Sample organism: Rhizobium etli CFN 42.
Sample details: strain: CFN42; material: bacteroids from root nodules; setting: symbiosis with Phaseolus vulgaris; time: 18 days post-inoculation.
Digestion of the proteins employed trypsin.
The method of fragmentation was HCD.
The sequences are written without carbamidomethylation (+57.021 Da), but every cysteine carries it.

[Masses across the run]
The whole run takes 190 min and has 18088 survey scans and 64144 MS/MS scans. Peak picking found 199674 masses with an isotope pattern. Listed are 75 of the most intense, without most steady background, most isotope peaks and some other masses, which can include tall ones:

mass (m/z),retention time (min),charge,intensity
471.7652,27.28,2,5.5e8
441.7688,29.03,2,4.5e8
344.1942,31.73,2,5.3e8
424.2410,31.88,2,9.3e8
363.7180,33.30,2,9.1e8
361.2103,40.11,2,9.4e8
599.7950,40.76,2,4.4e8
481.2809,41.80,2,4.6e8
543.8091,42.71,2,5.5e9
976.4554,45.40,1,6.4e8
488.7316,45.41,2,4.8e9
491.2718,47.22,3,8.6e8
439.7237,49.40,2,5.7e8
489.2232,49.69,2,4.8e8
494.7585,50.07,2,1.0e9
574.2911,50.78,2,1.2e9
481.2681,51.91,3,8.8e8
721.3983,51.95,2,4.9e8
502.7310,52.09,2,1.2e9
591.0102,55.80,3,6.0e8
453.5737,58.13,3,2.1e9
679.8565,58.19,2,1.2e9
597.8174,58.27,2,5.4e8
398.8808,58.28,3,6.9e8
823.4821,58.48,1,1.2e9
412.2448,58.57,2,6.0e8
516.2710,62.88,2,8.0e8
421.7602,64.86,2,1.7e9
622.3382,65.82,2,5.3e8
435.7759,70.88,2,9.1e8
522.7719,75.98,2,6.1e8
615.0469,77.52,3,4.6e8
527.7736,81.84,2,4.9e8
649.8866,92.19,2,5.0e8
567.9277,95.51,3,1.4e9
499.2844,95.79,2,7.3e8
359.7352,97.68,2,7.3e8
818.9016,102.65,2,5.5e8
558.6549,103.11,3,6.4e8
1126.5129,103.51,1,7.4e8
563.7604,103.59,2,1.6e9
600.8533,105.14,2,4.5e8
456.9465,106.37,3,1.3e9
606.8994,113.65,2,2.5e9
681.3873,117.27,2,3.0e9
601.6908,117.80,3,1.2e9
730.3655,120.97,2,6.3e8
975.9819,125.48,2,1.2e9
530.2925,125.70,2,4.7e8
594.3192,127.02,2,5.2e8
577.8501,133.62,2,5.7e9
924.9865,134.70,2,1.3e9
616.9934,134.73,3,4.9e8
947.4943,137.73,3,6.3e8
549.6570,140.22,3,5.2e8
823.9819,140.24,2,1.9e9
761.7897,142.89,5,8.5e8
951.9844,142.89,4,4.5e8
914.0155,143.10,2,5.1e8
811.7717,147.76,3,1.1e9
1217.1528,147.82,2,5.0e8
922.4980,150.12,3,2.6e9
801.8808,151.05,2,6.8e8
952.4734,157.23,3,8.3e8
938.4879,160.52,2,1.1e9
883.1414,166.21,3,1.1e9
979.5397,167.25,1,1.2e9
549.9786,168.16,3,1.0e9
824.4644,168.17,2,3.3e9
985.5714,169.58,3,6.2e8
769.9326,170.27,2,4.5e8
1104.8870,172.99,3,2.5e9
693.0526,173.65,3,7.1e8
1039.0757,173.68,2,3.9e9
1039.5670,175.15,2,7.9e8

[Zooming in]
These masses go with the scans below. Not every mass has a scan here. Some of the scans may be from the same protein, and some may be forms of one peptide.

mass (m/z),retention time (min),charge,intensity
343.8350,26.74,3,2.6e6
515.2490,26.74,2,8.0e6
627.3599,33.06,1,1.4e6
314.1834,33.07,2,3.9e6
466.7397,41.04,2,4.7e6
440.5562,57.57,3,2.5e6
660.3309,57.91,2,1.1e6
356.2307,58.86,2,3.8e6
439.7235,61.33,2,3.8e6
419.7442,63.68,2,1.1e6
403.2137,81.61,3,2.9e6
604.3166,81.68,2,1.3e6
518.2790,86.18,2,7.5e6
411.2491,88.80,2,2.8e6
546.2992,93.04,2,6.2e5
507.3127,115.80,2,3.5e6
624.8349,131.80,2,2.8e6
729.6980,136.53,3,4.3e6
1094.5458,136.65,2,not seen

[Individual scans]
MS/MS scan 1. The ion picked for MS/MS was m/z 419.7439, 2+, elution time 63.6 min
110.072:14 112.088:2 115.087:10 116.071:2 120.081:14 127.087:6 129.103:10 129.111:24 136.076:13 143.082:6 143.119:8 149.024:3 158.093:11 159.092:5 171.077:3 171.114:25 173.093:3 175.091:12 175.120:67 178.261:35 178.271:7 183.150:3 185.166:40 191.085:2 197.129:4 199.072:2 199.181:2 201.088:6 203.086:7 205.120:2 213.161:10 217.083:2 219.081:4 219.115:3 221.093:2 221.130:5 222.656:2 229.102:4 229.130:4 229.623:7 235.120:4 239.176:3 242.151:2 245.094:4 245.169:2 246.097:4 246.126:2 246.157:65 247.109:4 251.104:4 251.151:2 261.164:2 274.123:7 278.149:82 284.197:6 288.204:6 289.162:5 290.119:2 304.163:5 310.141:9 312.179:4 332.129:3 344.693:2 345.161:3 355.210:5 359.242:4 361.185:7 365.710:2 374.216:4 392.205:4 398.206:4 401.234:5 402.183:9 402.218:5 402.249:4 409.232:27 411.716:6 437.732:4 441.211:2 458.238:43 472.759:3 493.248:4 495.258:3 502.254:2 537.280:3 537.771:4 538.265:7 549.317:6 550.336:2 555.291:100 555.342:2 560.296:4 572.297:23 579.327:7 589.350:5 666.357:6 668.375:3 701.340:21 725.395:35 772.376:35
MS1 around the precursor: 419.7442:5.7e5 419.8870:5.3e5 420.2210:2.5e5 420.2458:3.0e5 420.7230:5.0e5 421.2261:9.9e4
Fragment matches: y(5) = 555.291; y(5)++ = 278.149; y(1) = 175.120; y(2) = 246.157; y(4) = 458.238; y(7) = 725.395; b(2) = 171.114; y(1)-NH3 = 158.093; int. PPD = 310.141; a(2) = 143.119; y(4)++ = 229.623; y(3) = 361.185; y(5)-NH3 = 538.265; b(3) = 284.197; y(2)-NH3 = 229.130; y(5)-H2O = 537.280; y(6) = 668.375; y(4)-NH3 = 441.211; R-NH3 immonium = 112.088
Proposed sequence: IGLPPDAR
Probability: 99%
Protein: RNA 2',3'-cyclic phosphodiesterase (ligT, Q2K3A5)
Probably co-isolated: IVAAMAEYPHR (3+, m/z 419.89): b(2) = 213.161; y(2) = 312.179; y(3) = 409.232; y(4) = 572.297; y(5) = 701.340; y(6) = 772.376

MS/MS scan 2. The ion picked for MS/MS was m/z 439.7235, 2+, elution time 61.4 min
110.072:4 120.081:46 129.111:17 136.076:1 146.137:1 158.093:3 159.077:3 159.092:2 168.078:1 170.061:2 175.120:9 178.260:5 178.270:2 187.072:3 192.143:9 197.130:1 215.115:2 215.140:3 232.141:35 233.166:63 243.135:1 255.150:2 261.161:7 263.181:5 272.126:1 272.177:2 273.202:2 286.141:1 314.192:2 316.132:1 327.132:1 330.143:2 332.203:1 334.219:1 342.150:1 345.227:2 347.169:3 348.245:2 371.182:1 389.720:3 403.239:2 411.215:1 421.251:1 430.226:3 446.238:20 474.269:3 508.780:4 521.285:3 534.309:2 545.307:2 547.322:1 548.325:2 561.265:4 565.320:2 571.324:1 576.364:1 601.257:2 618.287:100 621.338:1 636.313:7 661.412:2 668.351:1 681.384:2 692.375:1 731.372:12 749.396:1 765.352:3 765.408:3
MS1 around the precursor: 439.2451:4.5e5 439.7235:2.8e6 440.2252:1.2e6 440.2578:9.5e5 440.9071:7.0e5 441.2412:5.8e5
Fragment matches: y(6) = 618.287; a(2) = 233.166; F immonium = 120.081; y(2) = 232.141; y(4) = 446.238; y(7) = 731.372; y(1) = 175.120; b(2) = 261.161; y(5) = 561.265; y(1)-NH3 = 158.093; y(3) = 347.169; y(3)-NH3 = 330.143; y(2)-NH3 = 215.115; y(6)-NH3 = 601.257; int. IGD = 286.141; int. GDV = 272.126
Proposed sequence: FIGDVDGR
Probability: 99%
Protein: RNA 2',3'-cyclic phosphodiesterase (ligT, Q2K3A5)

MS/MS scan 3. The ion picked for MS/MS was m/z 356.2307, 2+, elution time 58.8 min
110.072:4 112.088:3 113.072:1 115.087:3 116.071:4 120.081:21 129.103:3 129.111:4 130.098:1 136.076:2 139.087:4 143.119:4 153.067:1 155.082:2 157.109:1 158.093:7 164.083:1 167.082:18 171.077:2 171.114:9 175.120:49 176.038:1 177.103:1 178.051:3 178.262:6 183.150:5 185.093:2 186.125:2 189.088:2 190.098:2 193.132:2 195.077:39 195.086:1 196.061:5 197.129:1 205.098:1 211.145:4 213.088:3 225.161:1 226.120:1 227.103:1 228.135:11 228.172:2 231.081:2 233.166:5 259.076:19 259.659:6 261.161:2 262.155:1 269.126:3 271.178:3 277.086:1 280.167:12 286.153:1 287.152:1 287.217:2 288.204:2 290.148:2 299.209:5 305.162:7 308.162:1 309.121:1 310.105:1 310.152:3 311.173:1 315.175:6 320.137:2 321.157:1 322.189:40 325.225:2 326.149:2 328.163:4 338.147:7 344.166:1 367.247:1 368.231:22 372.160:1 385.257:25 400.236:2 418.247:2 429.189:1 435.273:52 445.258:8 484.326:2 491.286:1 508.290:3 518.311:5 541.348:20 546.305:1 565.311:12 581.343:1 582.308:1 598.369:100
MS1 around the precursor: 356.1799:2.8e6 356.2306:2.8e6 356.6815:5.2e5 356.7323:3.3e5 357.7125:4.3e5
Fragment matches: y(6) = 598.369; y(1) = 175.120; y(3) = 385.257; y(3)-NH3 = 368.231; y(5) = 541.348; b(3) = 228.135; b(2) = 171.114; y(1)-NH3 = 158.093; a(2) = 143.119; R-NH3 immonium = 112.088; y(5)++ = 271.178; y(2) = 288.204; y(4) = 484.326; y(1)-H2O = 157.109; y(6)-NH3 = 581.343; y(3)-H2O = 367.247; int. GGVP = 311.173
Proposed sequence: IGGVPLR
Probability: 99%
Protein: Glycosyltransferase protein (pssG, Q2K5A1)

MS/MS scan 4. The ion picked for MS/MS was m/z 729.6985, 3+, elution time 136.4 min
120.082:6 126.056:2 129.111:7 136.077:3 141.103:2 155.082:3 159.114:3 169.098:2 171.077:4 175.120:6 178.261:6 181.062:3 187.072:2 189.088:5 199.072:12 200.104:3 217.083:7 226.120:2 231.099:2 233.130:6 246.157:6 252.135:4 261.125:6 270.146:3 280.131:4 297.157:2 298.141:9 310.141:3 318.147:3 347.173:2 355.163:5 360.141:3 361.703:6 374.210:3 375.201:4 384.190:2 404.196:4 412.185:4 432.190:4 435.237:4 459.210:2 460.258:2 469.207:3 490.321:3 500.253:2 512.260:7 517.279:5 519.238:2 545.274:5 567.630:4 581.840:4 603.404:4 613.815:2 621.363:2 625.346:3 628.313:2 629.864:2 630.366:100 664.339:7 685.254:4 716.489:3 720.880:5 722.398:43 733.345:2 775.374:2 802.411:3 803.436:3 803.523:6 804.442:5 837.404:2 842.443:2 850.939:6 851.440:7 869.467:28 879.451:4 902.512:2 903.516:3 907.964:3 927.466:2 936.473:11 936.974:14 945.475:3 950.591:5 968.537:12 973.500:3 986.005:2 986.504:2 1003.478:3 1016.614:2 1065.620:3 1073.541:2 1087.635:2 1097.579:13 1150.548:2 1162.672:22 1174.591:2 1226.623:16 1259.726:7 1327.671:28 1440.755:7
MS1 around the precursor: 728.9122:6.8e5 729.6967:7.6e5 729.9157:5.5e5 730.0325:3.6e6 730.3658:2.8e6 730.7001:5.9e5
Fragment matches: y(6) = 722.398; y(7) = 869.467; y(11) = 1327.671; y(10) = 1226.623; y(17)++ isotope = 936.974; y(9) = 1097.579; y(8) = 968.537; b(2)-H2O = 199.072; y(17)++ = 936.473; b(3)-H2O = 298.141; y(14)++ isotope = 851.440; b(2) = 217.083; y(4) = 512.260; y(11)++ = 664.339; y(12) = 1440.755; y(1) = 175.120; F immonium = 120.082; y(2) = 246.157; y(6)++ = 361.703; int. PY-CO = 233.130; y(14)++ = 850.939; int. PY = 261.125; y(12)++ = 720.880; b(4)-H2O = 355.163; a(2) = 189.088; y(3) = 375.201; y(7)++ = 435.237; b(5)-H2O = 412.185; y(15)++ = 879.451; Y immonium = 136.077; int. PYL = 374.210; y(13)++ = 802.411; y(16)++ = 907.964; b(6)-H2O = 469.207; int. GPY = 318.147; int. GP = 155.082; int. TEE = 360.141; y(5) = 625.346; y(18)++ isotope = 986.504; int. PYLTEE = 733.345; int. TE = 231.099; int. TEEV = 459.210; y(17)-H2O++ = 927.466; y(10)++ = 613.815; y(18)++ = 986.005
Proposed sequence: ESVGGGPYLTEEVFPLHEAR
Probability: 99%
Protein: RNA 2',3'-cyclic phosphodiesterase (ligT, Q2K3A5)

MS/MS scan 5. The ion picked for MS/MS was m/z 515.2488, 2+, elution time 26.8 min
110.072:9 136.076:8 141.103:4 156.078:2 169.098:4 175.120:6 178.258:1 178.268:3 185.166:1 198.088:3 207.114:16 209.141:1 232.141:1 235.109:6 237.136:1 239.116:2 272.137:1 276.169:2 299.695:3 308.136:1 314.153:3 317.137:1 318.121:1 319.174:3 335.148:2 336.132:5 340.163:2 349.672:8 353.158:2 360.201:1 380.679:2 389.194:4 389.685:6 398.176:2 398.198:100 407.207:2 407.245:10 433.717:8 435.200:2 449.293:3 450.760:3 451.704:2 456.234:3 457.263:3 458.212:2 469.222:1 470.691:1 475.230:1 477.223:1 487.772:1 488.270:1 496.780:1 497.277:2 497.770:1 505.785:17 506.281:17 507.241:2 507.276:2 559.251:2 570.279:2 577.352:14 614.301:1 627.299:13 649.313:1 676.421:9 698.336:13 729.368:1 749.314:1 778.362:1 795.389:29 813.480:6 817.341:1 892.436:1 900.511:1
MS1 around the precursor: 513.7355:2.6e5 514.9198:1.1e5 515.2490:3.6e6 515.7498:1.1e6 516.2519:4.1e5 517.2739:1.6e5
Fragment matches: y(8)++ = 398.198; y(8) = 795.389; a(2) = 207.114; y(6) = 627.299; y(7) = 698.336; H immonium = 110.072; y(9)++ = 433.717; y(7)++ = 349.672; Y immonium = 136.076; y(8)-NH3++ = 389.685; b(2) = 235.109; y(1) = 175.120; int. AP = 169.098; int. AP-CO = 141.103; y(8)-H2O++ = 389.194; y(4) = 456.234; y(6)++ = 314.153; y(3) = 319.174; y(5) = 570.279; int. PAGN = 340.163; y(8)-NH3 = 778.362; y(2) = 232.141; int. PAGNH = 477.223
Proposed sequence: YAPAGNHSGR
Probability: 99%
Protein: Glycosyltransferase protein (pssG, Q2K5A1)

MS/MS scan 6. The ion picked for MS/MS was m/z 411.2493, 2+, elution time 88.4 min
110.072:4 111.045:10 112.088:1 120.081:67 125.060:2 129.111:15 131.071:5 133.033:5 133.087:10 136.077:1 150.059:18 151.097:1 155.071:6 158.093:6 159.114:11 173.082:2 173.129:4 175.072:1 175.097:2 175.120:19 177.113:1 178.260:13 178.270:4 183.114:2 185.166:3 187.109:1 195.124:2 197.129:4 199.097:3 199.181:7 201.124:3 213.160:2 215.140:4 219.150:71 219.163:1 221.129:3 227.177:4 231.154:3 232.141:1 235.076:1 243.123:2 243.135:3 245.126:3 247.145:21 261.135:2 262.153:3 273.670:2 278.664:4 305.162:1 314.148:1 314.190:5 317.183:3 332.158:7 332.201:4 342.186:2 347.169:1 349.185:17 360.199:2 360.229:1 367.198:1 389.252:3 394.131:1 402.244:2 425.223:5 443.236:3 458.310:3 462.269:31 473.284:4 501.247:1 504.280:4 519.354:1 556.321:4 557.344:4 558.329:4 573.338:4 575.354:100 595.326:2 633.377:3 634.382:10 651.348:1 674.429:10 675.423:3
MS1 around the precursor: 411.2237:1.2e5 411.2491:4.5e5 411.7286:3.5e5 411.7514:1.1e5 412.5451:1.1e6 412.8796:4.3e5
Fragment matches: y(5) = 575.354; a(2) = 219.150; F immonium = 120.081; y(4) = 462.269; b(2) = 247.145; y(1) = 175.120; y(3) = 349.185; y(6) = 674.429; int. LL-CO = 199.181; y(3)-NH3 = 332.158; y(1)-NH3 = 158.093; y(5)-H2O = 557.344; int. LL = 227.177; int. LS-CO = 173.129; y(5)-NH3 = 558.329; y(2)-NH3 = 245.126; y(2) = 262.153; int. VL-CO = 185.166; int. LS = 201.124; int. LS-H2O = 183.114; parent-H2O++ = 402.244; int. VL = 213.160; b(3) = 360.229; R-NH3 immonium = 112.088; int. SS = 175.072
Proposed sequence: FVLLSSR
Probability: 99%
Protein: RNA 2',3'-cyclic phosphodiesterase (ligT, Q2K3A5)

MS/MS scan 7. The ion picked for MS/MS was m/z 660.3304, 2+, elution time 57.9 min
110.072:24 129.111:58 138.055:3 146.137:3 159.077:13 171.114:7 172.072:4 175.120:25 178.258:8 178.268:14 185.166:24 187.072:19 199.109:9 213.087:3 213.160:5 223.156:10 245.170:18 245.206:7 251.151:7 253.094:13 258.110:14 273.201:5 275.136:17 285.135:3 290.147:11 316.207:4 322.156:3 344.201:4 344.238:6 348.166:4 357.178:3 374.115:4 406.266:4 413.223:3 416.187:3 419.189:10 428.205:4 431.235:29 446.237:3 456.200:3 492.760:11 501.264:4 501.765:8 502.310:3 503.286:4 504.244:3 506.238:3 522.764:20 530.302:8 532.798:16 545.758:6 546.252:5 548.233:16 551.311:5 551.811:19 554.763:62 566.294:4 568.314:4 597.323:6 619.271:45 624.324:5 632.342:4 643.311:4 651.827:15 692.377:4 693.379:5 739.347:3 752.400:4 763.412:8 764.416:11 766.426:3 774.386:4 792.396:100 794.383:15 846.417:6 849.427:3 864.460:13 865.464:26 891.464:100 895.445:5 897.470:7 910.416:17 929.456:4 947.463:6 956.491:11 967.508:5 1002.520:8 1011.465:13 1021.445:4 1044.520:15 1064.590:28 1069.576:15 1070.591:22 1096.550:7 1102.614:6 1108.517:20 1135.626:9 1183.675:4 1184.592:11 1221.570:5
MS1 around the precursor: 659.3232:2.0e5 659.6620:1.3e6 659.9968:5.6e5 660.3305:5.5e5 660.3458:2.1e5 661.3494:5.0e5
Fragment matches: y(1) = 175.120; H immonium = 110.072; y(8) = 864.460; y(7) = 763.412; b(2) = 172.072; y(6) = 692.377; a(4) = 428.205; y(9)++ = 501.264; b(4) = 456.200
Proposed sequence: GNFHTATFTAPR
Probability: 90%
Protein: RNA 2',3'-cyclic phosphodiesterase (ligT, Q2K3A5)

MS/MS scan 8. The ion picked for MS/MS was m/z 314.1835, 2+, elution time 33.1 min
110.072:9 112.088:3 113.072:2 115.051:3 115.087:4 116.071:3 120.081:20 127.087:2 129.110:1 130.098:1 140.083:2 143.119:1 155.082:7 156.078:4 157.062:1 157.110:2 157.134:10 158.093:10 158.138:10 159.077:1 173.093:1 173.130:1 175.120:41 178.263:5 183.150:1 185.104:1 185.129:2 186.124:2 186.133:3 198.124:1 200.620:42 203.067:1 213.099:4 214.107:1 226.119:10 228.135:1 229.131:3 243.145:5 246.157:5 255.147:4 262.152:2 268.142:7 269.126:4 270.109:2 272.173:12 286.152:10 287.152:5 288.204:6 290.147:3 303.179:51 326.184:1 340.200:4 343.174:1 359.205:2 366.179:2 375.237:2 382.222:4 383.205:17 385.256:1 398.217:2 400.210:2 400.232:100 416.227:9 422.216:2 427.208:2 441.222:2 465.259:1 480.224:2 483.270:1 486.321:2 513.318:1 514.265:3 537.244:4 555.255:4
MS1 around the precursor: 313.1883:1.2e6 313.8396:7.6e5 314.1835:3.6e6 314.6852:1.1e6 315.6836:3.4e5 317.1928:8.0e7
Fragment matches: y(4) = 400.232; y(3) = 303.179; y(4)++ = 200.620; y(1) = 175.120; y(4)-NH3 = 383.205; y(1)-NH3 = 158.093; y(3)-NH3 = 286.152; int. PGA = 226.119; int. PG = 155.082; y(2) = 246.157; y(4)-H2O = 382.222; R-NH3 immonium = 112.088; y(2)-NH3 = 229.131; b(2) = 115.051; y(1)-H2O = 157.110; int. PG-CO = 127.087; b(3) = 228.135; y(5) = 513.318
Proposed sequence: GGLPGAR
Probability: 95%
Protein: RNA 2',3'-cyclic phosphodiesterase (ligT, Q2K3A5)

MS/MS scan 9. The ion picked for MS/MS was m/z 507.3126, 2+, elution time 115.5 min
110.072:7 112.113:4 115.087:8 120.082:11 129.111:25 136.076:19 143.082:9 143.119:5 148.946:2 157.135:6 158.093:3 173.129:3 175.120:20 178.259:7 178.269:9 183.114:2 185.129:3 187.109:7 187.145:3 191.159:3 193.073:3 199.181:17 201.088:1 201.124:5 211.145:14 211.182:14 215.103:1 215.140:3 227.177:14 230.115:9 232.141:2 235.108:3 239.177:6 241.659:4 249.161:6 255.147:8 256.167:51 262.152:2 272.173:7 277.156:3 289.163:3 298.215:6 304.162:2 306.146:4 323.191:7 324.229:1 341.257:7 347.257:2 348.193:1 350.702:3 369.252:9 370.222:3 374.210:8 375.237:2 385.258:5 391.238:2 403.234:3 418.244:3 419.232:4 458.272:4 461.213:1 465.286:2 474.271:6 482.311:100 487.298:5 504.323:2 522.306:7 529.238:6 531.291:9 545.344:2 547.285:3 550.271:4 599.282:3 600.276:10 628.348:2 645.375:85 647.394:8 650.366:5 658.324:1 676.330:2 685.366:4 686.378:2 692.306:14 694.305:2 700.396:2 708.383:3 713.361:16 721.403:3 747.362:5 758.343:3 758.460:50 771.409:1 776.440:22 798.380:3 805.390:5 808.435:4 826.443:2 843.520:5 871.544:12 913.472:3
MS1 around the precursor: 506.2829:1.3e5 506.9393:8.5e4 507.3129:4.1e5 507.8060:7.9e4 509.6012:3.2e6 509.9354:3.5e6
Fragment matches: y(4) = 482.311; y(5) = 645.375; b(3) = 256.167; y(6) = 758.460; y(1) = 175.120; Y immonium = 136.076; int. LL-CO = 199.181; int. PL = 211.145; int. LL = 227.177; y(7) = 871.544; b(2) = 143.082; b(4) = 369.252; y(2)-NH3 = 255.147; a(2) = 115.087; int. LYP = 374.210; a(4) = 341.257; y(5)++ = 323.191; y(2) = 272.173; int. ALL = 298.215; int. LY-CO = 249.161; int. AL-CO = 157.135; y(3) = 385.258; int. LLYP = 487.298; y(4)++ = 241.659; int. LY = 277.156; int. AL = 185.129; y(1)-NH3 = 158.093; y(5)-NH3 = 628.348; y(4)-NH3 = 465.286
Proposed sequence: AALLYPLPR
Probability: 99%
Protein: Glycosyltransferase protein (pssG, Q2K5A1)
Probably co-isolated: QAQAAELSAQFLSR (3+, m/z 507.27): y(2) = 262.152; y(3) = 375.237; y(4) = 522.306; b(6) = 599.282; y(5) = 650.366; y(6) = 721.403; y(7) = 808.435

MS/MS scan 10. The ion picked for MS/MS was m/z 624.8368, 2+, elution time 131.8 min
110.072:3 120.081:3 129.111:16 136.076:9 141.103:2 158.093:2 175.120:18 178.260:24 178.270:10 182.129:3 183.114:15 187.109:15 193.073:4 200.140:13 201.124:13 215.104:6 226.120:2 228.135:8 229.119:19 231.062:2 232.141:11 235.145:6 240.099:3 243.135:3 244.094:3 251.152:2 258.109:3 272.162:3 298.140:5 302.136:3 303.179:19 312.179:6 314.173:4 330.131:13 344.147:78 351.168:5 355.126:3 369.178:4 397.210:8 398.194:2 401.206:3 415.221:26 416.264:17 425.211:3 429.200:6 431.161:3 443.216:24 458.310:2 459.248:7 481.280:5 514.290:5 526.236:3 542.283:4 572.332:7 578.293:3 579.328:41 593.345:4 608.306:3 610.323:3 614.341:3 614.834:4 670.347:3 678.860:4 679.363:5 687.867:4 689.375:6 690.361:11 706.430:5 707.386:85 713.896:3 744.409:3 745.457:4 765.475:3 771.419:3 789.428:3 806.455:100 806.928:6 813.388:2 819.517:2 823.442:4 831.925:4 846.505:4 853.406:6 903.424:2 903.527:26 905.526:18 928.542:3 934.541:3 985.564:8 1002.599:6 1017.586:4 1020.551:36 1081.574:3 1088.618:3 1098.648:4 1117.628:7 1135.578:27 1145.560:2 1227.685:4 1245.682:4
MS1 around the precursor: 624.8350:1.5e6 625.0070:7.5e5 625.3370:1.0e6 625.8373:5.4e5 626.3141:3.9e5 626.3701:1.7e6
Fragment matches: y(7) = 806.455; y(6) = 707.386; b(3) = 344.147; y(5) = 579.328; y(9) = 1020.551; y(10) = 1135.578; a(4) = 415.221; b(4) = 443.216; b(2) = 229.119; y(3) = 303.179; y(8) = 905.526; y(1) = 175.120; y(4) = 416.264; int. DV-CO = 187.109; int. DDV = 330.131; a(2) = 201.124; int. VQ-CO = 200.140; y(6)-NH3 = 690.361; y(2) = 232.141; Y immonium = 136.076; int. VQ = 228.135; int. DDVV = 429.200; int. DV = 215.104; a(5) = 514.290; int. DVV = 314.173; b(5) = 542.283; b(6) = 670.347; y(7)-NH3 = 789.428; int. DD = 231.062; y(1)-NH3 = 158.093
Proposed sequence: LDDVVQYLAGR
Probability: 99%
Protein: RNA 2',3'-cyclic phosphodiesterase (ligT, Q2K3A5)

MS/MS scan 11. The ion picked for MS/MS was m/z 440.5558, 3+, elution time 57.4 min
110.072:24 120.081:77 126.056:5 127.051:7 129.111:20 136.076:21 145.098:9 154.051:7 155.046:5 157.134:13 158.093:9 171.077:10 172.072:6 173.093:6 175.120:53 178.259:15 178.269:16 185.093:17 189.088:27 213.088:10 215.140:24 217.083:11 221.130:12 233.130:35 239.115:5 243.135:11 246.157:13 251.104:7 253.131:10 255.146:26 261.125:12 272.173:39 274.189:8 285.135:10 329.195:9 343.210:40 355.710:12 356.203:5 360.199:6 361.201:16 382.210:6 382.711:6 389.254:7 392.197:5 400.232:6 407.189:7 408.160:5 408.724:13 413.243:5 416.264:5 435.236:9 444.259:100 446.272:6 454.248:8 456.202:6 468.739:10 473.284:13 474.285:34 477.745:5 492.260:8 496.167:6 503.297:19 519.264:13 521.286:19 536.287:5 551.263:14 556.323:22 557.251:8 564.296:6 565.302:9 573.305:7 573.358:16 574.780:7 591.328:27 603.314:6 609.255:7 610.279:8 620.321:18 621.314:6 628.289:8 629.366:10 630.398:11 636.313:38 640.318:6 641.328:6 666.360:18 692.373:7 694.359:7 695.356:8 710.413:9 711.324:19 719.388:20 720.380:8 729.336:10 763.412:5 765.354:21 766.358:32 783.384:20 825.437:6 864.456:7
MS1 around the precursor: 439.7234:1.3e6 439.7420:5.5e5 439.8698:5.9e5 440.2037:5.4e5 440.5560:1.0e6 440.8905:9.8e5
The same neutral mass as scan 7, in a different charge state. Shared peaks include that scan's b(2), b(4), y(1), y(6), y(7) and y(8).
Fragment matches: y(4) = 444.259; F immonium = 120.081; y(1) = 175.120; y(3) = 343.210; y(2) = 272.173; y(5) = 591.328; y(2)-NH3 = 255.146; H immonium = 110.072; b(7)-H2O = 711.324; b(7) = 729.336; y(1)-NH3 = 158.093; b(6) = 628.289; b(5) = 557.251; b(6)-H2O = 610.279; y(9)-H2O++ = 492.260; y(8) = 864.456; y(6) = 692.373; b(2) = 172.072; b(4) = 456.202; y(7)++ = 382.210; y(7) = 763.412; b(2)-NH3 = 155.046
Proposed sequence: GNFHTATFTAPR
Probability: 99%
Protein: RNA 2',3'-cyclic phosphodiesterase (ligT, Q2K3A5)

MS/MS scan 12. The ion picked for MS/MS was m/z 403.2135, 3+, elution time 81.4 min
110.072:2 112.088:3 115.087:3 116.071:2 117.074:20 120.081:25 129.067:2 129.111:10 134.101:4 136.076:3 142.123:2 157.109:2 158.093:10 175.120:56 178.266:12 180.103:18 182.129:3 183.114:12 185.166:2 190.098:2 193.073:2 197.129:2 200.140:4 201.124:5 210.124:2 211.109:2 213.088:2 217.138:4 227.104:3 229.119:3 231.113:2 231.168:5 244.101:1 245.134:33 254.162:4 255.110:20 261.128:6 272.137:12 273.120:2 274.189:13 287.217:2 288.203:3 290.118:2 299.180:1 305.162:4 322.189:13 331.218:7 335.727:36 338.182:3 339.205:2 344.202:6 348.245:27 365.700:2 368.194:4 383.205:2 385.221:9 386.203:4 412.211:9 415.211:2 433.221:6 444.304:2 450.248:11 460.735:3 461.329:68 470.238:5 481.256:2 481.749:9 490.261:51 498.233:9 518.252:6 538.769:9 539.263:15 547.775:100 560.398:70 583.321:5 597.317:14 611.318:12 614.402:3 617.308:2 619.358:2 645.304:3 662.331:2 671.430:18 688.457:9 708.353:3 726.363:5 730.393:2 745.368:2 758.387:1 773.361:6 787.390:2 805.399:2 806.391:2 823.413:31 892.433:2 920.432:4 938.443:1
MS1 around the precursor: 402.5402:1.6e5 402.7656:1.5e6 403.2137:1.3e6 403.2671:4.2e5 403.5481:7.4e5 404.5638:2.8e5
Fragment matches: y(8)++ = 547.775; y(1) = 175.120; y(7)++ = 490.261; y(6) = 823.413; F immonium = 120.081; y(8)-NH3++ = 539.263; y(4) = 597.317; y(2) = 322.189; int. DR = 272.137; b(5) = 611.318; y(3) = 450.248; y(1)-NH3 = 158.093; y(7)-NH3++ = 481.749; y(8)-H2O++ = 538.769; int. DRPE = 498.233; y(6)++ = 412.211; b(3) = 385.221; y(3)-NH3 = 433.221; a(2) = 201.124; y(5) = 726.363; a(5) = 583.321; y(2)-NH3 = 305.162; int. RP = 254.162; b(3)-NH3 = 368.194; y(5)-H2O = 708.353; int. PE = 227.104; R-NH3 immonium = 112.088; b(2) = 229.119; y(1)-H2O = 157.109; b(2)-H2O = 211.109; y(6)-NH3 = 806.391; a(6) = 730.393; int. RPE = 383.205; y(6)-H2O = 805.399; y(7)-H2O++ = 481.256; b(6) = 758.387
Proposed sequence: IDRPEFQFR
Probability: 99%
Protein: RNA 2',3'-cyclic phosphodiesterase (ligT, Q2K3A5)

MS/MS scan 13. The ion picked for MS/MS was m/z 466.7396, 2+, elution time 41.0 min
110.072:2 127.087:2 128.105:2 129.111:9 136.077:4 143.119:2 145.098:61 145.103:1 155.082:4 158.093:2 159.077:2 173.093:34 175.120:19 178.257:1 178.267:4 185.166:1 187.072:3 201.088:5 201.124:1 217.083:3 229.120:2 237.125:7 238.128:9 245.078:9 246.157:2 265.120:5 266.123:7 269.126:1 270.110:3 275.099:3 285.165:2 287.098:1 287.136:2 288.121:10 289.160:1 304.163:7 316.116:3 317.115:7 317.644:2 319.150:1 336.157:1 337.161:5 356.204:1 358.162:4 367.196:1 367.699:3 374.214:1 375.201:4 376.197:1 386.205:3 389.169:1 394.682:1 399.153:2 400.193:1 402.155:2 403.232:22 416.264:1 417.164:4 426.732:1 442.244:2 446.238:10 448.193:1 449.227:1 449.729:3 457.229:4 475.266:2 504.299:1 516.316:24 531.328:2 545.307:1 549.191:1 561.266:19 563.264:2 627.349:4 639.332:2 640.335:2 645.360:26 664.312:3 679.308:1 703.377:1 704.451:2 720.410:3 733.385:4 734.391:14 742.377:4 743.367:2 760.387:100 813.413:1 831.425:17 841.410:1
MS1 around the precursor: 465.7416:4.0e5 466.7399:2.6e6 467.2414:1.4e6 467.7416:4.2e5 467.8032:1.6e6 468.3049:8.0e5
Fragment matches: y(6) = 760.387; a(2) = 145.098; b(2) = 173.093; y(5) = 645.360; y(4) = 516.316; y(3) = 403.232; y(1) = 175.120; y(7) = 831.425; b(3) = 288.121; int. DE = 245.078; y(2) = 304.163; b(4) = 417.164; y(6)-H2O = 742.377; b(2)-H2O = 155.082; int. DEIV = 457.229; y(5)-H2O = 627.349; int. DEI = 358.162; int. AD = 187.072; b(3)-H2O = 270.110; int. DE-CO = 217.083; y(3)-NH3 = 386.205; int. ADE = 316.116; y(2)-NH3 = 287.136; y(6)-NH3 = 743.367; y(1)-NH3 = 158.093; int. VE = 229.120; b(4)-H2O = 399.153; int. AD-CO = 159.077; int. VE-CO = 201.124; y(7)-H2O = 813.413; a(4) = 389.169
Proposed sequence: TADEIVER
Probability: 99%
Protein: RNA 2',3'-cyclic phosphodiesterase (ligT, Q2K3A5)

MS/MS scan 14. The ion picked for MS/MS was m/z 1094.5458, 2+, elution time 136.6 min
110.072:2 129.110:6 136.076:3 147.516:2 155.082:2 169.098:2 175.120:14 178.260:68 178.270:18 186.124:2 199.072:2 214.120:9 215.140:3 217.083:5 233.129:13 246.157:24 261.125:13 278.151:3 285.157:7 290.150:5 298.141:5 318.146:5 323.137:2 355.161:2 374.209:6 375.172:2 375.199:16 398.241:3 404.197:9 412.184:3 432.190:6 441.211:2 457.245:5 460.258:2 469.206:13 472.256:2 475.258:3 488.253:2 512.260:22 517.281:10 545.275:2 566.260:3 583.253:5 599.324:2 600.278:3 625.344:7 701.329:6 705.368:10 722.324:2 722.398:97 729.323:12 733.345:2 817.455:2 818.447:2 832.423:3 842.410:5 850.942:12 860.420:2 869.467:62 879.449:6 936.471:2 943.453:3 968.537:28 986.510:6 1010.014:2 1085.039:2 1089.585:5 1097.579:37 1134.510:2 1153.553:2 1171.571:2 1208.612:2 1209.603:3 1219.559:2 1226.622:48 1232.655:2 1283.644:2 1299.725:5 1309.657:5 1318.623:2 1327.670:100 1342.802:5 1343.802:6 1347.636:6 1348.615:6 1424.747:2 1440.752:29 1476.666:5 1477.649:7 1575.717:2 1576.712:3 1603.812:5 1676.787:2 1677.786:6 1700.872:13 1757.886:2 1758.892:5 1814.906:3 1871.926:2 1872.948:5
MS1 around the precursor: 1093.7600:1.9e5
Fragment matches: y(11) = 1327.670; y(6) = 722.398; y(7) = 869.467; y(10) = 1226.622; y(9) = 1097.579; y(12) = 1440.752; y(8) = 968.537; y(2) = 246.157; y(4) = 512.260; y(3) = 375.199; y(1) = 175.120; y(14) = 1700.872; b(6)-H2O = 469.206; int. PY-CO = 233.129; int. PY = 261.125; b(8)-H2O = 729.323; y(14)++ = 850.942; y(6)-NH3 = 705.368; int. VGG = 214.120; y(5) = 625.344; int. PYL = 374.209; y(15)++ = 879.449; b(3)-H2O = 298.141; y(11)-H2O = 1309.657; int. GPY = 318.146; b(2) = 217.083; y(13) = 1603.812; y(15) isotope = 1758.892; b(9)-H2O = 842.410; b(5)-H2O = 412.184; a(9) = 832.423; b(10)-H2O = 943.453; int. PYLT = 475.258; int. LT = 215.140; y(16) = 1814.906; b(7)-H2O = 566.260; y(10)-NH3 = 1209.603; Y immonium = 136.076; y(17)++ = 936.471; b(12) = 1219.559; parent-H2O++ = 1085.039; y(15) = 1757.886; int. GP = 155.082; y(17) = 1871.926; b(2)-H2O = 199.072; H immonium = 110.072; b(4)-H2O = 355.161; int. PYLTEE = 733.345; b(9) = 860.420; y(10)-H2O = 1208.612; b(13) = 1318.623
Proposed sequence: ESVGGGPYLTEEVFPLHEAR via the M+1 peak
Probability: 99%
Protein: RNA 2',3'-cyclic phosphodiesterase (ligT, Q2K3A5)

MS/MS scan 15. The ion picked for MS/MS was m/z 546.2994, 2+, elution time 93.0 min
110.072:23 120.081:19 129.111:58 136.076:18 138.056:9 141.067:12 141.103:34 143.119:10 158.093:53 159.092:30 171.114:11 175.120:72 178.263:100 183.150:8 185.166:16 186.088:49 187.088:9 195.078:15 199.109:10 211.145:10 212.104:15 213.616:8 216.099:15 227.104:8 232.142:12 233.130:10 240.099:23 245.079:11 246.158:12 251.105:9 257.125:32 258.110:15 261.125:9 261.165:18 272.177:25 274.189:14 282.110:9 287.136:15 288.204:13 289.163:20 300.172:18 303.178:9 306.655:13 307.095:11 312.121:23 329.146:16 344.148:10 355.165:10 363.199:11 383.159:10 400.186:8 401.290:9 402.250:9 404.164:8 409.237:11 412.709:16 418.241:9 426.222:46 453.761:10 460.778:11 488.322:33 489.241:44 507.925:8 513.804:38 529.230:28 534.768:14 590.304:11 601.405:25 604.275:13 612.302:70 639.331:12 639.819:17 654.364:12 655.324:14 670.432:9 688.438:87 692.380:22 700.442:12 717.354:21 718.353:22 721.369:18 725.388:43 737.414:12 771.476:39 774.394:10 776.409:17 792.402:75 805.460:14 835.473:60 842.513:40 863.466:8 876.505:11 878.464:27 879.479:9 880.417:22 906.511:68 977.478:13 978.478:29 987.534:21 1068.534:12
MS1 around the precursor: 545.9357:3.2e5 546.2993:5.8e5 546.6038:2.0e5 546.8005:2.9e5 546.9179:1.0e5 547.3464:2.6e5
Fragment matches: y(6) = 688.438; y(1) = 175.120; y(8) = 906.511; y(7) = 835.473; a(2) = 158.093; b(2) = 186.088; y(8)-CH4SO = 842.513; y(7)-CH4SO = 771.476; y(4) = 488.322; b(3) = 257.125; y(5) = 601.405; b(3)-NH3 = 240.099; y(2) = 288.204; b(6) = 604.275; y(7)-H2O++ = 409.237; y(8)++ = 453.761; y(3) = 401.290; y(6)-H2O = 670.432; y(7)++ = 418.241; b(4) = 404.164
Proposed sequence: NAAM(+15.99)SLSLLR
Probability: 99%
Protein: RNA 2',3'-cyclic phosphodiesterase (ligT, Q2K3A5)
Probably co-isolated: NPEQVDEVLWHNR (3+, m/z 545.94): b(2) = 212.104; y(2) = 289.163; y(3) = 426.222; y(4) = 612.302; y(5) = 725.388; y(8) = 1068.534

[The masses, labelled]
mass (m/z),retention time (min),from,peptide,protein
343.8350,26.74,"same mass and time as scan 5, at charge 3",YAPAGNHSGR,pssG
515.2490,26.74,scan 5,YAPAGNHSGR,pssG
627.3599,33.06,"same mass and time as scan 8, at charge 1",GGLPGAR,ligT
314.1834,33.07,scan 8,GGLPGAR,ligT
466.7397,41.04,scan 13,TADEIVER,ligT
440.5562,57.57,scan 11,GNFHTATFTAPR,ligT
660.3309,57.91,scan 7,GNFHTATFTAPR,ligT
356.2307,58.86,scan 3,IGGVPLR,pssG
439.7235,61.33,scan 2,FIGDVDGR,ligT
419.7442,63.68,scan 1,IGLPPDAR,ligT
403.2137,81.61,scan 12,IDRPEFQFR,ligT
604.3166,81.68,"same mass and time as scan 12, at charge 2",IDRPEFQFR,ligT
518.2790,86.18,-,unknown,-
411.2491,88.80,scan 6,FVLLSSR,ligT
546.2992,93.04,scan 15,NAAM(+15.99)SLSLLR,ligT
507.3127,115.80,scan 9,AALLYPLPR,pssG
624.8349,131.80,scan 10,LDDVVQYLAGR,ligT
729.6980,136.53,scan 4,ESVGGGPYLTEEVFPLHEAR,ligT
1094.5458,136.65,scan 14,ESVGGGPYLTEEVFPLHEAR via the M+1 peak,ligT

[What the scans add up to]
- Scans 1, 2, 4, 6, 7, 8, 10, 11, 12, 13, 14 and 15: 10 peptides of RNA 2',3'-cyclic phosphodiesterase (ligT, Q2K3A5). These scans cover residues 13-29, 42-57, 61-69, 108-115 and 131-180 of its 197 residues.
- Scans 3, 5 and 9: 3 peptides of Glycosyltransferase protein (pssG, Q2K5A1). These scans cover residues 292-298, 310-318 and 342-351 of its 358 residues.